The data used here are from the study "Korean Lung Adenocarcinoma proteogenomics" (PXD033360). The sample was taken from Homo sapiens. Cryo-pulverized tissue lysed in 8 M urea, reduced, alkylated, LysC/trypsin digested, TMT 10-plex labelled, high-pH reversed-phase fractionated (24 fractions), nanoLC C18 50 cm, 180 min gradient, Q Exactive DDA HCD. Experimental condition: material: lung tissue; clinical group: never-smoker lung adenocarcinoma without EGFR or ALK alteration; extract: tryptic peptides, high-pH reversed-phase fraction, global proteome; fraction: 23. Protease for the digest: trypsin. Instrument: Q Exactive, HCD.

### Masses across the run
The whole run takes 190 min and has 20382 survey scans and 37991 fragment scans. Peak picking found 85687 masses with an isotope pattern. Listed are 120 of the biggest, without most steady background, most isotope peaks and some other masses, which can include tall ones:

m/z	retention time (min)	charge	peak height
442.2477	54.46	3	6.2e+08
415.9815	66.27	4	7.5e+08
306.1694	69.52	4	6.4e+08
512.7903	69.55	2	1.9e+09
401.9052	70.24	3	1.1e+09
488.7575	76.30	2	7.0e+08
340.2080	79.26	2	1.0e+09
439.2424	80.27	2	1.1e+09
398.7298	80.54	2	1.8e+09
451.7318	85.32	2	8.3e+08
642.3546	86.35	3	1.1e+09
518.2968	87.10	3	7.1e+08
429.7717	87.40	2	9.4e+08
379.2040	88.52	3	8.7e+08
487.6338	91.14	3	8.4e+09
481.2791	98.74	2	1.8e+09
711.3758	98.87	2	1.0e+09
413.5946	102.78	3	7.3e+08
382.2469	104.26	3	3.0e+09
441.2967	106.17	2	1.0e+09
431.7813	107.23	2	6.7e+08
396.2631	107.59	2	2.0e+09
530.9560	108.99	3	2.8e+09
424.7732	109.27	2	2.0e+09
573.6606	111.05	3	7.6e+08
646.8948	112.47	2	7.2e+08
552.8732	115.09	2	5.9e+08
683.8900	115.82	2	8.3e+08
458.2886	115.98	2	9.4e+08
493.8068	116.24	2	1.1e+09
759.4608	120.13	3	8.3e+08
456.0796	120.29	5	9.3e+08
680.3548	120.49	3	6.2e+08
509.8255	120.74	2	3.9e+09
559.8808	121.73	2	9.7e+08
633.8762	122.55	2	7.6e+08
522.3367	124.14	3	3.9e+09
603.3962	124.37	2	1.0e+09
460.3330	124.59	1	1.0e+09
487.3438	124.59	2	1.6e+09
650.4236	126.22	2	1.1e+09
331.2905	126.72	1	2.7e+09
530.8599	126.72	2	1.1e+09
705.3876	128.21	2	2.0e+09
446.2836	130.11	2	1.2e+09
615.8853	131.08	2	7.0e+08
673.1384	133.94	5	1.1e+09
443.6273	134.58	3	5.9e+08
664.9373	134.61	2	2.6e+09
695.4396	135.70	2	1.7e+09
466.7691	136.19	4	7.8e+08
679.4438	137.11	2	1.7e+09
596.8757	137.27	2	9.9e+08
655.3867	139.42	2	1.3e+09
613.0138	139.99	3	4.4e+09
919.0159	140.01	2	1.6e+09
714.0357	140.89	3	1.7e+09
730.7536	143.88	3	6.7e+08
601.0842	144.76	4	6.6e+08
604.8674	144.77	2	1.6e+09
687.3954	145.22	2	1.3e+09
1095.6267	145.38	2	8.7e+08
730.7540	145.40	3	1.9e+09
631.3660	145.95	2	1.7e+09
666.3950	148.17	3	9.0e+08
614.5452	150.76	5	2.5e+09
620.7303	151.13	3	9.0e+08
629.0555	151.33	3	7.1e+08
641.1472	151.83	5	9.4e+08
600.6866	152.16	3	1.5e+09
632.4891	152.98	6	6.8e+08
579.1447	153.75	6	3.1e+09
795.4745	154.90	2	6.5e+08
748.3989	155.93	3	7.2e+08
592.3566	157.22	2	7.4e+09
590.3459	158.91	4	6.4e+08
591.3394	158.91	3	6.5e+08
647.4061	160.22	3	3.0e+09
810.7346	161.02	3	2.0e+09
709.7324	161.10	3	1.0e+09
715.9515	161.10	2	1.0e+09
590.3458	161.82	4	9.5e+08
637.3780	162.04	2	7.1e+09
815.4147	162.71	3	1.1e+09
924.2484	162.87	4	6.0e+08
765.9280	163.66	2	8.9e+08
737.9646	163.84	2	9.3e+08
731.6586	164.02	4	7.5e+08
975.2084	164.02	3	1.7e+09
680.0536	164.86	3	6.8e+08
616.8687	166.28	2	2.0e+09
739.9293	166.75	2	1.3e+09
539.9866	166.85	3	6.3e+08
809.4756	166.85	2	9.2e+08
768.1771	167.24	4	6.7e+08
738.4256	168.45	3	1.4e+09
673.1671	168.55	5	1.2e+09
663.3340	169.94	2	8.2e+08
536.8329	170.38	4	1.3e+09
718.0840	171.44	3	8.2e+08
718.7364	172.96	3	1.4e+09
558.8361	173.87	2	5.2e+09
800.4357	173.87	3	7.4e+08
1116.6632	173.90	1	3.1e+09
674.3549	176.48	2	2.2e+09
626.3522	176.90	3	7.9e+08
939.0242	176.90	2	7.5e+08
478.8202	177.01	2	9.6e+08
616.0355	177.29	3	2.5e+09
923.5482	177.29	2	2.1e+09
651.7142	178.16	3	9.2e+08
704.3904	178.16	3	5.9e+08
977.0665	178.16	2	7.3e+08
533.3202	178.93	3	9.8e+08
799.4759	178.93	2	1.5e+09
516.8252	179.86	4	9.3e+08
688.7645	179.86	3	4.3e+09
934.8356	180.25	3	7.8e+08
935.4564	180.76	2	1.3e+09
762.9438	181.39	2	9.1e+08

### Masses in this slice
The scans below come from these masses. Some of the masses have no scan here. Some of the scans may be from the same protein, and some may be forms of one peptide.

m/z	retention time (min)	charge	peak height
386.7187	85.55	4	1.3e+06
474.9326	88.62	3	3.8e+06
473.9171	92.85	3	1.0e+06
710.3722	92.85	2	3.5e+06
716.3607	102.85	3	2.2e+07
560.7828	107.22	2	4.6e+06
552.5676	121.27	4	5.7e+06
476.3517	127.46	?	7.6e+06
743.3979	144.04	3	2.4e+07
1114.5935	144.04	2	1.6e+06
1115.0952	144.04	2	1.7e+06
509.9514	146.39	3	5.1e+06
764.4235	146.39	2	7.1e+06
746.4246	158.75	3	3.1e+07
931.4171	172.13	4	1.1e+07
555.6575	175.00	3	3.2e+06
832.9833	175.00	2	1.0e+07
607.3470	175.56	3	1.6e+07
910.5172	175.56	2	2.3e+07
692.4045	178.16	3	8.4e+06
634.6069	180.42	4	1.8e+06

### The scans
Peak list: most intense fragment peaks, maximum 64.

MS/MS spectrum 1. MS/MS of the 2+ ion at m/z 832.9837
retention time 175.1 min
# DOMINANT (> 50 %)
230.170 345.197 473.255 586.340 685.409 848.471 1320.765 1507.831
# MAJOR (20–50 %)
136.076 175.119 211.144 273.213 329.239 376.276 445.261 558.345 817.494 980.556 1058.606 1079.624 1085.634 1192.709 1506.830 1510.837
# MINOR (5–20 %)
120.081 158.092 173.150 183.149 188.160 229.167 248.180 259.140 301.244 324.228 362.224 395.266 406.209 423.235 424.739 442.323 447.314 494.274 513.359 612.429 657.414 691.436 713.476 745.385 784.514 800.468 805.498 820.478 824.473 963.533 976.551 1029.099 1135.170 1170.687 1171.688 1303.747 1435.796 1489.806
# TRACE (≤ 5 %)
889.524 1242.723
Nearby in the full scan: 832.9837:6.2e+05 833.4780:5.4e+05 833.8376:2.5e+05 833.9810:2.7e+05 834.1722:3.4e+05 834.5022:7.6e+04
Candidate: [TMT6plex]-DQLVYPLLAFTR
Confidence in the match: 0.99
Protein: F-box only protein 7 (FBXO7, Q9Y3I1)
Annotation: 120.08 (immonium F), 136.08 (immonium Y), 158.09 (y1-NH3), 175.12 (y1), 183.15 (int(PL-CO)), 211.14 (int(PL)), 230.17 (intact tag), 259.14 (y2-NH3), 324.23 (int(PLL)), 345.20 (b1), 395.27 (int(PLLA)), 406.21 (y3-NH3), 423.24 (y3), 445.26 (a2), 473.26 (b2), 494.27 (y4), 558.35 (a3), 586.34 (b3), 657.41 (a4), 685.41 (b4), 800.47 (y7-NH3), 817.49 (y7), 820.48 (a5), 824.47 (parent-NH3++), 848.47 (b5), 963.53 (y8-NH3), 980.56 (y8), 1058.61 (b7), 1079.62 (y9), 1171.69 (b8), 1192.71 (y10), 1242.72 (b9), 1303.75 (y11-NH3), 1320.77 (y11)

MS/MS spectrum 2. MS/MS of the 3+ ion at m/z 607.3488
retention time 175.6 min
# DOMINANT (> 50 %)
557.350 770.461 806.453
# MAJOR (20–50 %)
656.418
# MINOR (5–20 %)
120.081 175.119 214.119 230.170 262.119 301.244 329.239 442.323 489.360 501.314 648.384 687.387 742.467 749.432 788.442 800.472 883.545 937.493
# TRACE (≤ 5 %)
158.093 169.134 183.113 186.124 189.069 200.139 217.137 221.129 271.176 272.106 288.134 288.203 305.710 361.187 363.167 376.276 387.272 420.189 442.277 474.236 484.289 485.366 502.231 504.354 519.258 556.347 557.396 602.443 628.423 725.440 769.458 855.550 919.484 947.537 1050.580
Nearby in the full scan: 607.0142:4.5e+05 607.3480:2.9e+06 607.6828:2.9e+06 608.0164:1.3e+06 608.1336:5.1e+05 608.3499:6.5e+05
Candidate: [TMT6plex]-VLDVNLMGTFNVIR
Confidence in the match: 0.99
Protein: 3-hydroxyacyl-CoA dehydrogenase type-2 (HSD17B10, Q99714)
Annotation: 120.08 (immonium F), 158.09 (y1-NH3), 175.12 (y1), 186.12 (int(VN-CO)), 189.07 (int(MG)), 214.12 (int(VN)), 230.17 (intact tag), 262.12 (int(FN)), 271.18 (y2-NH3), 288.20 (y2), 301.24 (a1), 329.24 (b1), 361.19 (int(FNV)), 363.17 (int(TFN)), 387.27 (y3), 420.19 (int(GTFN)), 442.32 (b2), 484.29 (y4-NH3), 501.31 (y4), 557.35 (b3), 628.42 (a4), 648.38 (y5), 656.42 (b4), 742.47 (a5), 749.43 (y6), 770.46 (b5), 788.44 (y7-H2O), 806.45 (y7), 855.55 (a6), 883.55 (b6), 919.48 (y8-H2O), 937.49 (y8), 1050.58 (y9)

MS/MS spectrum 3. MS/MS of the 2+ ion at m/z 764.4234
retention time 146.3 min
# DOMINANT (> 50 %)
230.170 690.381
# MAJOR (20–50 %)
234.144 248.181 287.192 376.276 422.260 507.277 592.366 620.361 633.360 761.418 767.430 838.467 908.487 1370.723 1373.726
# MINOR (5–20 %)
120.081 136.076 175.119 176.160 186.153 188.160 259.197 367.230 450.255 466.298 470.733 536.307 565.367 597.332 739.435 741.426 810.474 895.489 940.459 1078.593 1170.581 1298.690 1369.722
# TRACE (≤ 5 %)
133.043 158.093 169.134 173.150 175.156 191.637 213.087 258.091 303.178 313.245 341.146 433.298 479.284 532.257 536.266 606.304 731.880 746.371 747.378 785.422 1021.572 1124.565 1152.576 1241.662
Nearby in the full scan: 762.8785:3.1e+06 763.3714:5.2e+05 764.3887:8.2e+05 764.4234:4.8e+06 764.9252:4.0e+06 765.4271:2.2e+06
Candidate: [TMT6plex]-GYGLFAGPC[Carbamidomethyl]K[TMT6plex]
Confidence in the match: 0.99
Protein: DNA-dependent protein kinase catalytic subunit (PRKDC, P78527)
Annotation: 120.08 (immonium F), 133.04 (immonium C(cam)), 136.08 (immonium Y), 230.17 (intact tag), 258.09 (int(PC[Carbamidomethyl])), 259.20 (a1), 287.19 (b1), 376.28 (y1), 422.26 (a2), 450.26 (b2), 479.28 (a3), 507.28 (b3), 536.31 (y2), 592.37 (a4), 620.36 (b4), 633.36 (y3), 690.38 (y4), 739.44 (a5), 761.42 (y5), 767.43 (b5), 810.47 (a6), 838.47 (b6), 895.49 (b7), 908.49 (y6), 1021.57 (y7), 1078.59 (y8), 1152.58 (b9), 1241.66 (y9)

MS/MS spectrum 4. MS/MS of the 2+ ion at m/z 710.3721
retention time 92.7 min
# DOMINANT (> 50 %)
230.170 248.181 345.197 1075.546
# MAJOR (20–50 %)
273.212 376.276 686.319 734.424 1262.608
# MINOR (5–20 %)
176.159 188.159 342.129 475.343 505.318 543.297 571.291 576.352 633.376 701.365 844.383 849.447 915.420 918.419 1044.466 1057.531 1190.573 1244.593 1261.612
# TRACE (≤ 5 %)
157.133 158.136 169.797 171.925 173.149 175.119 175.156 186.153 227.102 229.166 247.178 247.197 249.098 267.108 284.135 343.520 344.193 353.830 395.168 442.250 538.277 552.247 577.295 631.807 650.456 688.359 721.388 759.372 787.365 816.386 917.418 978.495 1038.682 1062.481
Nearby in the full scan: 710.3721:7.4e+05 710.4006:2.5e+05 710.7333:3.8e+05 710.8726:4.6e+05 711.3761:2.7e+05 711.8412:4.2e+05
Candidate: [TMT6plex]-DPEDTGAEK[TMT6plex]
Confidence in the match: 0.99
Protein: Breast carcinoma-amplified sequence 1 (BCAS1, O75363)
Annotation: 227.10 (int(PE)), 230.17 (intact tag), 342.13 (int(PED)), 345.20 (b1), 376.28 (y1), 442.25 (b2), 505.32 (y2), 538.28 (y8++), 543.30 (a3), 571.29 (b3), 576.35 (y3), 633.38 (y4), 686.32 (b4), 701.37 (parent-H2O++), 734.42 (y5), 759.37 (a5), 787.37 (b5), 844.38 (b6), 849.45 (y6), 915.42 (b7), 978.50 (y7), 1044.47 (b8), 1057.53 (y8-H2O), 1075.55 (y8)

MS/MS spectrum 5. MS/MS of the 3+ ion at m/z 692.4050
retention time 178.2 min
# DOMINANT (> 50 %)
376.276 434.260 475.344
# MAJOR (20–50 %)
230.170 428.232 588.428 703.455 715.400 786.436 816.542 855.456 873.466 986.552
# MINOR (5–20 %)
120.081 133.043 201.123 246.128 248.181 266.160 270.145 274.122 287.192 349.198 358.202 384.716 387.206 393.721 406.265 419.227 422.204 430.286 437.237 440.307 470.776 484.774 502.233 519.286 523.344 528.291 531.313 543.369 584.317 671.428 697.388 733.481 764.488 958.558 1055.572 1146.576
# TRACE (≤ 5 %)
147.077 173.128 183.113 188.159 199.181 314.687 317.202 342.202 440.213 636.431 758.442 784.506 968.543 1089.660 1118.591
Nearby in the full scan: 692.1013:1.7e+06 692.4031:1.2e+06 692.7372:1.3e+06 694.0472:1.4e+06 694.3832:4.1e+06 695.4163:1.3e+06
Candidate: [TMT6plex]-GFPPSASLC[Carbamidomethyl]LLDLVK[TMT6plex]
Confidence in the match: 0.99
Protein: DNA-dependent protein kinase catalytic subunit (PRKDC, P78527)
Annotation: 120.08 (immonium F), 133.04 (immonium C(cam)), 173.13 (int(SL-CO)), 183.11 (int(SL-H2O)), 201.12 (int(SL)), 230.17 (intact tag), 246.13 (int(LC[Carbamidomethyl]-CO)), 274.12 (int(LC[Carbamidomethyl])), 287.19 (b1), 342.20 (int(LLD)), 376.28 (y1), 387.21 (int(LC[Carbamidomethyl]L)), 406.27 (a2), 434.26 (b2), 440.21 (int(PPSAS)), 475.34 (y2), 502.23 (int(C[Carbamidomethyl]LLD)), 531.31 (b3), 588.43 (y3), 697.39 (b5-H2O), 703.46 (y4), 715.40 (b5), 758.44 (a6), 786.44 (b6), 816.54 (y5), 855.46 (b7-H2O), 873.47 (b7), 958.56 (a8), 968.54 (b8-H2O), 986.55 (b8), 1089.66 (y7), 1118.59 (a9), 1146.58 (b9)

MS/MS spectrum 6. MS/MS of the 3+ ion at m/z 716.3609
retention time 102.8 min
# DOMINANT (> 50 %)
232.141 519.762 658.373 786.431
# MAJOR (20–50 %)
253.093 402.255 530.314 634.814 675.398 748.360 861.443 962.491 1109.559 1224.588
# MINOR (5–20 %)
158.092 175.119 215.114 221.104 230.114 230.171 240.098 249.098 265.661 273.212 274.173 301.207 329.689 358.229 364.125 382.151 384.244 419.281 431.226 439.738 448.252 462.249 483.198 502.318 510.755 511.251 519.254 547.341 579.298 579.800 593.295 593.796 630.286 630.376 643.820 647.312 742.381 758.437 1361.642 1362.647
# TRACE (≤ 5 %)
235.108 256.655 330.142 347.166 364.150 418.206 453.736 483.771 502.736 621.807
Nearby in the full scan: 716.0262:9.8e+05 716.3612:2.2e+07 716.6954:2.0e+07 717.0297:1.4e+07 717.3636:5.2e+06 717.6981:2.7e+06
Candidate: [TMT6plex]-ATQQQHDFTLTQTADGR
Confidence in the match: 0.99
Protein: DNA-dependent protein kinase catalytic subunit (PRKDC, P78527)
Annotation: 158.09 (y1-NH3), 175.12 (y1), 215.11 (y2-NH3), 230.11 (int(TQ)), 230.17 (intact tag), 232.14 (y2), 253.09 (int(HD)), 273.21 (a1), 301.21 (b1), 330.14 (y3-NH3), 347.17 (y3), 364.15 (int(DFT)), 384.24 (b2-H2O), 402.26 (b2), 418.21 (y4), 431.23 (y8++), 453.74 (b6-NH3++), 462.25 (b6++), 502.32 (a3), 510.76 (b7-H2O++), 511.25 (b7-NH3++), 519.25 (y5), 519.76 (b7++), 530.31 (b3), 593.30 (b8++), 593.80 (b8++ M+1), 630.29 (y6-NH3), 630.38 (a4), 634.81 (b9-H2O++), 643.82 (b9++), 647.31 (y6), 658.37 (b4), 748.36 (y7), 758.44 (a5), 786.43 (b5), 861.44 (y8), 962.49 (y9), 1109.56 (y10), 1224.59 (y11), 1361.64 (y12), 1362.65 (y12 M+1)

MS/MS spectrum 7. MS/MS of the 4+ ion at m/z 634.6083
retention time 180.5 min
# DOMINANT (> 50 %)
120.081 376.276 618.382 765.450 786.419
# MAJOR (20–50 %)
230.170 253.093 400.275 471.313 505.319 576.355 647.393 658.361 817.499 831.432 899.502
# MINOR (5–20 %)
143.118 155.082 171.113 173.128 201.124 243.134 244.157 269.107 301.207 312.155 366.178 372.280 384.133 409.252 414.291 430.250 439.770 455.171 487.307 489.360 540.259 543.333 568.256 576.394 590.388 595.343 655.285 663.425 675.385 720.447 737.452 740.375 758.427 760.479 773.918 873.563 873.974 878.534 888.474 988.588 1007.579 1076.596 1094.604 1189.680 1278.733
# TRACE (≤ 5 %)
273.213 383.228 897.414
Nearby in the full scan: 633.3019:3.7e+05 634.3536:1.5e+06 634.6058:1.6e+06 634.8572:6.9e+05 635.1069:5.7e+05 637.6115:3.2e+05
Candidate: [TMT6plex]-AVAFFLESIAMHDIIAAEK[TMT6plex] at M+1
Confidence in the match: 0.99
Protein: DNA-dependent protein kinase catalytic subunit (PRKDC, P78527)
Annotation: 120.08 (immonium F), 143.12 (int(VA-CO)), 171.11 (int(VA)), 173.13 (int(SI-CO)), 201.12 (int(SI)), 230.17 (intact tag), 243.13 (int(LE)), 244.16 (y2-H2O++), 253.09 (int(HD)), 269.11 (int(MH)), 273.21 (a1), 301.21 (b1), 366.18 (int(AFF)), 372.28 (a2), 376.28 (y1), 384.13 (int(MHD)), 400.28 (b2), 455.17 (int(AMHD)), 471.31 (b3), 487.31 (y2-H2O), 505.32 (y2), 576.36 (y3), 590.39 (a4), 618.38 (b4), 647.39 (y4), 737.45 (a5), 760.48 (y5), 765.45 (b5), 773.92 (b12++), 831.43 (b13++), 873.56 (y6), 878.53 (b6), 988.59 (y7), 1007.58 (b7), 1076.60 (b8-H2O), 1094.60 (b8), 1189.68 (b9-H2O), 1278.73 (b10)

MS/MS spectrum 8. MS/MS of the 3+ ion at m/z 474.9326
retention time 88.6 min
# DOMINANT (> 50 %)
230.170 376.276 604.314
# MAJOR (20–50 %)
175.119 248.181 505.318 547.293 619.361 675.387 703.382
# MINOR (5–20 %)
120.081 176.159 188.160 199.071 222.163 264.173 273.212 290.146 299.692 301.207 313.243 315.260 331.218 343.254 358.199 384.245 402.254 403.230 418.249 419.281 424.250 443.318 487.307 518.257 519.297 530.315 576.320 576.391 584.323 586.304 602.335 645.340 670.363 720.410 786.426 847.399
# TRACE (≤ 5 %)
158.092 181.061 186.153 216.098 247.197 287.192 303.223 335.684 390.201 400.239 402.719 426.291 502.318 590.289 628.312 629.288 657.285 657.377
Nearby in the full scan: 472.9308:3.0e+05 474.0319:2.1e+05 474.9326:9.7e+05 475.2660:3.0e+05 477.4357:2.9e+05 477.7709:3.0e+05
Candidate: [TMT6plex]-TSEGVTNEK[TMT6plex]
Confidence in the match: 0.99
Protein: Peptidyl-prolyl cis-trans isomerase FKBP5 (FKBP5, Q13451)
Annotation: 216.10 (int(TN)), 230.17 (intact tag), 303.22 (a1), 331.22 (b1), 376.28 (y1), 400.24 (b2-H2O), 418.25 (b2), 487.31 (y2-H2O), 505.32 (y2), 519.30 (a3), 547.29 (b3), 576.32 (a4), 586.30 (b4-H2O), 602.34 (y3-NH3), 604.31 (b4), 619.36 (y3), 675.39 (a5), 703.38 (b5), 720.41 (y4), 786.43 (b6-H2O)

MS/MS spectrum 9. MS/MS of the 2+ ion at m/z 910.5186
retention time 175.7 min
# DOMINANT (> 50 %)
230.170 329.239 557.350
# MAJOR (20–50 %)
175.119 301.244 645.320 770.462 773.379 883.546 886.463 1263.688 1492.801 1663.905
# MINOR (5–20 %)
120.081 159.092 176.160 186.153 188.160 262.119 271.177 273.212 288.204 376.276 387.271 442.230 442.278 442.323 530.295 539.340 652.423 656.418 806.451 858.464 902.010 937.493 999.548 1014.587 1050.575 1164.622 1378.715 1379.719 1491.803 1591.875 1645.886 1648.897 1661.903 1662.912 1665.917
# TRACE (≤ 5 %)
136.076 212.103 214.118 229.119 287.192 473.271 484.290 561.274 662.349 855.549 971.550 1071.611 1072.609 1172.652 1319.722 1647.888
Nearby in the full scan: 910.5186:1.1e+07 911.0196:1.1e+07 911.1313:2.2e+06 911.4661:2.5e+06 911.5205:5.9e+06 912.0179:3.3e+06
Same neutral mass as scan 2, in a different charge state and at about the same time. The peaks in common include scan 2's b5, b6, y1, y2, y3, y7, y8 and y9.
Candidate: [TMT6plex]-VLDVNLMGTFNVIR
Confidence in the match: 0.99
Protein: 3-hydroxyacyl-CoA dehydrogenase type-2 (HSD17B10, Q99714)
Annotation: 120.08 (immonium F), 175.12 (y1), 214.12 (int(VN)), 229.12 (int(LD)), 230.17 (intact tag), 262.12 (int(FN)), 271.18 (y2-NH3), 288.20 (y2), 301.24 (a1), 329.24 (b1), 387.27 (y3), 442.23 (int(LDVN)), 442.32 (b2), 484.29 (y4-NH3), 539.34 (b3-H2O), 557.35 (b3), 656.42 (b4), 770.46 (b5), 806.45 (y7), 855.55 (a6), 883.55 (b6), 902.01 (parent-NH3++), 937.49 (y8), 1014.59 (b7), 1050.58 (y9), 1071.61 (b8), 1072.61 (b8 M+1), 1164.62 (y10), 1172.65 (b9), 1263.69 (y11), 1319.72 (b10), 1378.72 (y12), 1379.72 (y12 M+1), 1491.80 (y13), 1492.80 (y13 M+1)

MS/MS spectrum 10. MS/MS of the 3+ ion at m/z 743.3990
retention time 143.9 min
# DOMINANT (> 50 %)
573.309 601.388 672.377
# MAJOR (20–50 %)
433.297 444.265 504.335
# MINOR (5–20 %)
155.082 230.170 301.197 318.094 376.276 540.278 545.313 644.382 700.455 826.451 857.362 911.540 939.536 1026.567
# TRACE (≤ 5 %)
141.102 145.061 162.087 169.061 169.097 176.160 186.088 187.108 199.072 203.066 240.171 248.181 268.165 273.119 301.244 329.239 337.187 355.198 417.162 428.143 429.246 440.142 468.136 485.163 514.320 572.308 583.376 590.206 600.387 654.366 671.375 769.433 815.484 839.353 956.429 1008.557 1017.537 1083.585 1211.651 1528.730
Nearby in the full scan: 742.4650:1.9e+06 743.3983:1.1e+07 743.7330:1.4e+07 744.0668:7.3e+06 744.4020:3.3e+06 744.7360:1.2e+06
Candidate: [TMT6plex]-VDEVPGLSGQSDDVPAGK[TMT6plex]
Confidence in the match: 0.99
Protein: Breast carcinoma-amplified sequence 1 (BCAS1, O75363)
Annotation: 141.10 (int(PA-CO)), 145.06 (int(SG)), 155.08 (int(PG)), 169.10 (int(PA)), 186.09 (int(GQ)), 203.07 (int(SD)), 230.17 (intact tag), 268.17 (int(PGL)), 273.12 (int(SGQ)), 301.20 (y4++), 301.24 (a1), 318.09 (int(SDD)), 329.24 (b1), 355.20 (int(PGLS)), 376.28 (y1), 417.16 (int(SDDV)), 433.30 (y2), 444.27 (b2), 504.34 (y3), 540.28 (int(PGLSGQ)), 545.31 (a3), 573.31 (b3), 583.38 (y4-H2O), 601.39 (y4), 644.38 (a4), 654.37 (b4-H2O), 672.38 (b4), 700.46 (y5), 769.43 (b5), 815.48 (y6), 826.45 (b6), 911.54 (a7), 939.54 (b7), 1008.56 (b8-H2O), 1017.54 (y8), 1026.57 (b8), 1083.59 (b9), 1211.65 (b10), 1528.73 (b13)

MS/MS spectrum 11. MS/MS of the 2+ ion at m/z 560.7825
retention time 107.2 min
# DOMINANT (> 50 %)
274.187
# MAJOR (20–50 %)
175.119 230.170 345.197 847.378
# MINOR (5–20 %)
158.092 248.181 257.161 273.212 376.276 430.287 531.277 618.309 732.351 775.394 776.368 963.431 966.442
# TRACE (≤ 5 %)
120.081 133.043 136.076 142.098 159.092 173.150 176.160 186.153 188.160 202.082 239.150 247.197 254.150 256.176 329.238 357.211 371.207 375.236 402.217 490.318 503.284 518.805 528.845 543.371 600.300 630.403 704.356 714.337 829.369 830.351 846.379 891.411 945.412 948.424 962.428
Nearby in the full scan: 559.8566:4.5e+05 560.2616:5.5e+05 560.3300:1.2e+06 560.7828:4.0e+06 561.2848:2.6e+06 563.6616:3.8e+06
Candidate: [TMT6plex]-DWSNDVR
Confidence in the match: 0.99
Protein: DNA-dependent protein kinase catalytic subunit (PRKDC, P78527)
Annotation: 158.09 (y1-NH3), 159.09 (immonium W), 175.12 (y1), 202.08 (int(SN)), 230.17 (intact tag), 256.18 (y2-H2O), 257.16 (y2-NH3), 274.19 (y2), 345.20 (b1), 371.21 (y3-H2O), 503.28 (a2), 531.28 (b2), 600.30 (b3-H2O), 618.31 (b3), 704.36 (a4), 714.34 (b4-H2O), 732.35 (b4), 776.37 (y6), 829.37 (b5-H2O), 830.35 (b5-NH3), 847.38 (b5)

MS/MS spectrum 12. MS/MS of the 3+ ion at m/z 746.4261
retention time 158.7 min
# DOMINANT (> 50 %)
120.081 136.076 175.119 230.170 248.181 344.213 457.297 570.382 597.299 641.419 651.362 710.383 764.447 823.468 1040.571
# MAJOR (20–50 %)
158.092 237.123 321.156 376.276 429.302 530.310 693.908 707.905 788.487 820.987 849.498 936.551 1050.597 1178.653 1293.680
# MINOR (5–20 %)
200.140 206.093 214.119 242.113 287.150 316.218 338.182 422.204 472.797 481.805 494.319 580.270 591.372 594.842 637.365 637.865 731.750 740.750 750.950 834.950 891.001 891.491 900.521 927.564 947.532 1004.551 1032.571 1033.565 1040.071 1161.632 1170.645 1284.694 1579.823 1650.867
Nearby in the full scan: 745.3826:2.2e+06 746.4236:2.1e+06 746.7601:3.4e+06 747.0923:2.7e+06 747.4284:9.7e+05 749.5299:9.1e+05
Candidate: [TMT6plex]-NILAFRDQNILLGTTYR
Confidence in the match: 0.99
Protein: DNA-dependent protein kinase catalytic subunit (PRKDC, P78527)
Annotation: 120.08 (immonium F), 136.08 (immonium Y), 158.09 (y1-NH3), 175.12 (y1), 230.17 (intact tag), 316.22 (a1), 321.16 (y2-NH3), 338.18 (y2), 344.21 (b1), 422.20 (y3-NH3), 429.30 (a2), 457.30 (b2), 472.80 (b6++), 530.31 (b7++), 570.38 (b3), 580.27 (y5-NH3), 597.30 (y5), 641.42 (b4), 651.36 (b9++), 707.91 (b10++), 710.38 (y6), 740.75 (parent-NH3+++), 764.45 (b11++), 788.49 (b5), 820.99 (b12++), 823.47 (y7), 849.50 (b13++), 927.56 (b6-NH3), 936.55 (y8), 947.53 (y16++), 1033.57 (y9-NH3), 1050.60 (y9), 1161.63 (y10-NH3), 1170.65 (b8-NH3), 1178.65 (y10), 1284.69 (b9-NH3), 1293.68 (y11), 1579.82 (y13-NH3), 1650.87 (y14-NH3)

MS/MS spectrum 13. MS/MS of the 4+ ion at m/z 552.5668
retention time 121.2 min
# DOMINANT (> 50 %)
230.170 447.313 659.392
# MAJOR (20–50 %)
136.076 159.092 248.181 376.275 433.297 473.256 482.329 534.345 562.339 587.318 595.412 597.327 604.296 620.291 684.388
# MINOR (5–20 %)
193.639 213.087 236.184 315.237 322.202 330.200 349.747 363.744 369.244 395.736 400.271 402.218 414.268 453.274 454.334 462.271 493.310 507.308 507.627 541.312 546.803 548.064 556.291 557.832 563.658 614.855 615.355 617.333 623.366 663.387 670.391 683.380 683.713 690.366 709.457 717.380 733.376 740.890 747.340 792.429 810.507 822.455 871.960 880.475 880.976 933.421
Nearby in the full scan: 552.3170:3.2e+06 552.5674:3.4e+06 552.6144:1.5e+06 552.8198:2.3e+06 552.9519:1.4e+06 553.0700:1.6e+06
Candidate: [TMT6plex]-RLLNTWTNRYPDAK[TMT6plex] at M+1
Confidence in the match: 0.99
Protein: DNA-dependent protein kinase catalytic subunit (PRKDC, P78527)
Annotation: 136.08 (immonium Y), 159.09 (immonium W), 193.64 (b1++), 213.09 (int(PD)), 230.17 (intact tag), 330.20 (y4++), 363.74 (b4++), 376.28 (y1), 414.27 (b5++), 447.31 (y2), 462.27 (b9+++), 482.33 (b2-NH3), 507.31 (b6++), 546.80 (y7++), 548.06 (parent-NH3++++), 557.83 (b7++), 562.34 (y3), 587.32 (b12+++), 595.41 (b3-NH3), 597.33 (y8++), 614.86 (b8++), 615.36 (b8++ M+1), 659.39 (y4), 684.39 (b9-NH3++), 690.37 (y9++), 709.46 (b4-NH3), 740.89 (y10++), 810.51 (b5-NH3), 822.46 (y5), 871.96 (b12-NH3++), 880.48 (b12++), 880.98 (b12++ M+1)

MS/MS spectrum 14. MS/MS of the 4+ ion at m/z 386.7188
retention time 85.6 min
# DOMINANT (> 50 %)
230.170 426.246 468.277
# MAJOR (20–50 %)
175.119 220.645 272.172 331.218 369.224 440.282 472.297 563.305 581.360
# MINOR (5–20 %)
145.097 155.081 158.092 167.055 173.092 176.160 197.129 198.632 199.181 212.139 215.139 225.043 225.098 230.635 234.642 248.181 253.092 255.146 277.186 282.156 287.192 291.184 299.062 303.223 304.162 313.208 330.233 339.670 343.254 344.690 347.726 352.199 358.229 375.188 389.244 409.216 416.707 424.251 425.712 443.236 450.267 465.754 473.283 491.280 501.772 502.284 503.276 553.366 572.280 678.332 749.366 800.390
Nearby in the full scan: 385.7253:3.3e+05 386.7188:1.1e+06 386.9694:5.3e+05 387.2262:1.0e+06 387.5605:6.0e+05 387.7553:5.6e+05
Candidate: [TMT6plex]-THLLTADHGPPR
Confidence in the match: 0.99
Protein: UPF0598 protein C8orf82 (C8orf82, Q6P1X6)
Annotation: 145.10 (int(TA-CO)), 155.08 (int(GP)), 158.09 (y1-NH3), 173.09 (int(TA)), 175.12 (y1), 197.13 (int(LT-H2O)), 215.14 (int(LT)), 225.10 (int(DH-CO)), 230.17 (intact tag), 234.64 (b2++), 253.09 (int(DH)), 255.15 (y2-NH3), 272.17 (y2), 282.16 (y5++), 291.18 (b3++), 303.22 (a1), 331.22 (b1), 339.67 (y6++), 347.73 (b4++), 352.20 (y3-NH3), 369.22 (y3), 375.19 (y7++), 389.24 (b5-H2O++), 409.22 (y4-NH3), 416.71 (y8-H2O++), 425.71 (y8++), 426.25 (y4), 440.28 (a2), 450.27 (b2-H2O), 468.28 (b2), 491.28 (b7++), 553.37 (a3), 563.31 (y5), 581.36 (b3), 678.33 (y6), 749.37 (y7)

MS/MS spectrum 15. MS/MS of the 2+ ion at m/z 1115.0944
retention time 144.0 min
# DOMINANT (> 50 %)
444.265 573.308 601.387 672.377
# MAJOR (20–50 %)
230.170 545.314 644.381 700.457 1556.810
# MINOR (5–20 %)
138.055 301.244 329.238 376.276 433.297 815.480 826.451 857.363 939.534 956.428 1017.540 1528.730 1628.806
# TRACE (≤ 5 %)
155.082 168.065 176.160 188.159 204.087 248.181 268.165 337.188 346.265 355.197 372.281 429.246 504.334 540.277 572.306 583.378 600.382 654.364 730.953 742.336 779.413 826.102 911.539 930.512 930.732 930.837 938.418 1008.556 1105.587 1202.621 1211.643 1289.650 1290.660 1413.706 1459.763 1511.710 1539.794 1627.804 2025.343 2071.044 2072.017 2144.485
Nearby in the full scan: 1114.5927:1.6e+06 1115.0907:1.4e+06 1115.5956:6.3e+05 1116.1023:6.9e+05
Candidate: [TMT6plex]-VDEVPGLSGQSDDVPAGK[TMT6plex] at M+1
Confidence in the match: 0.99
Protein: Breast carcinoma-amplified sequence 1 (BCAS1, O75363)
Annotation: 155.08 (int(PG)), 230.17 (intact tag), 268.17 (int(PGL)), 301.24 (a1), 329.24 (b1), 355.20 (int(PGLS)), 376.28 (y1), 433.30 (y2), 444.27 (b2), 504.33 (y3), 540.28 (int(PGLSGQ)), 545.31 (a3), 573.31 (b3), 583.38 (y4-H2O), 601.39 (y4), 644.38 (a4), 654.36 (b4-H2O), 672.38 (b4), 700.46 (y5), 815.48 (y6), 826.45 (b6), 911.54 (a7), 930.51 (y7), 939.53 (b7), 1008.56 (b8-H2O), 1017.54 (y8), 1105.59 (parent-H2O++), 1202.62 (y10), 1211.64 (b10), 1289.65 (y11), 1290.66 (y11 M+1), 1413.71 (b12), 1459.76 (y13), 1511.71 (b13-NH3), 1528.73 (b13), 1539.79 (y14-NH3), 1556.81 (y14), 1627.80 (b14), 1628.81 (b14 M+1)

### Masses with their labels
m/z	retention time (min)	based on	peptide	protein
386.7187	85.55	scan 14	[TMT6plex]-THLLTADHGPPR	C8orf82
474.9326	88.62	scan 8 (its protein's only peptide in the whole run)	[TMT6plex]-TSEGVTNEK[TMT6plex]	FKBP5 (rests on one peptide)
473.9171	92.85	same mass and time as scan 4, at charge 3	[TMT6plex]-DPEDTGAEK[TMT6plex]	BCAS1
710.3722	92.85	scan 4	[TMT6plex]-DPEDTGAEK[TMT6plex]	BCAS1
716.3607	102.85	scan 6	[TMT6plex]-ATQQQHDFTLTQTADGR	PRKDC
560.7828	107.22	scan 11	[TMT6plex]-DWSNDVR	PRKDC
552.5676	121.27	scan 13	[TMT6plex]-RLLNTWTNRYPDAK[TMT6plex] at M+1	PRKDC
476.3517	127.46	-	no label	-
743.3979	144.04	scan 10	[TMT6plex]-VDEVPGLSGQSDDVPAGK[TMT6plex]	BCAS1
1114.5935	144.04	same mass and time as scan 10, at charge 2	[TMT6plex]-VDEVPGLSGQSDDVPAGK[TMT6plex]	BCAS1
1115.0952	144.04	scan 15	[TMT6plex]-VDEVPGLSGQSDDVPAGK[TMT6plex] at M+1	BCAS1
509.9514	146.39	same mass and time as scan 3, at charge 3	[TMT6plex]-GYGLFAGPC[Carbamidomethyl]K[TMT6plex]	PRKDC
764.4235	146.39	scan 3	[TMT6plex]-GYGLFAGPC[Carbamidomethyl]K[TMT6plex]	PRKDC
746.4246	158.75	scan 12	[TMT6plex]-NILAFRDQNILLGTTYR	PRKDC
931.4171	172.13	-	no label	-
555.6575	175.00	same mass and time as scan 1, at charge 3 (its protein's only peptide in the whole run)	[TMT6plex]-DQLVYPLLAFTR	FBXO7 (rests on one peptide)
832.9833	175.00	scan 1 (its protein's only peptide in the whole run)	[TMT6plex]-DQLVYPLLAFTR	FBXO7 (rests on one peptide)
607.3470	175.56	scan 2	[TMT6plex]-VLDVNLMGTFNVIR	HSD17B10
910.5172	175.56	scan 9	[TMT6plex]-VLDVNLMGTFNVIR	HSD17B10
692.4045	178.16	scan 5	[TMT6plex]-GFPPSASLC[Carbamidomethyl]LLDLVK[TMT6plex]	PRKDC
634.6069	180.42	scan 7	[TMT6plex]-AVAFFLESIAMHDIIAAEK[TMT6plex] at M+1	PRKDC

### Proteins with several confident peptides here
- Scans 3, 5, 6, 7, 11, 12 and 13: 7 peptides of DNA-dependent protein kinase catalytic subunit (PRKDC, P78527). These scans cover residues 365-374, 1156-1170, 1293-1311, 2637-2653, 3159-3172, 3319-3335 and 3587-3593 of its 4128 residues.
- Scans 4, 10 and 15: 2 peptides of Breast carcinoma-amplified sequence 1 (BCAS1, O75363). These scans cover residues 224-241 and 305-313 of its 584 residues.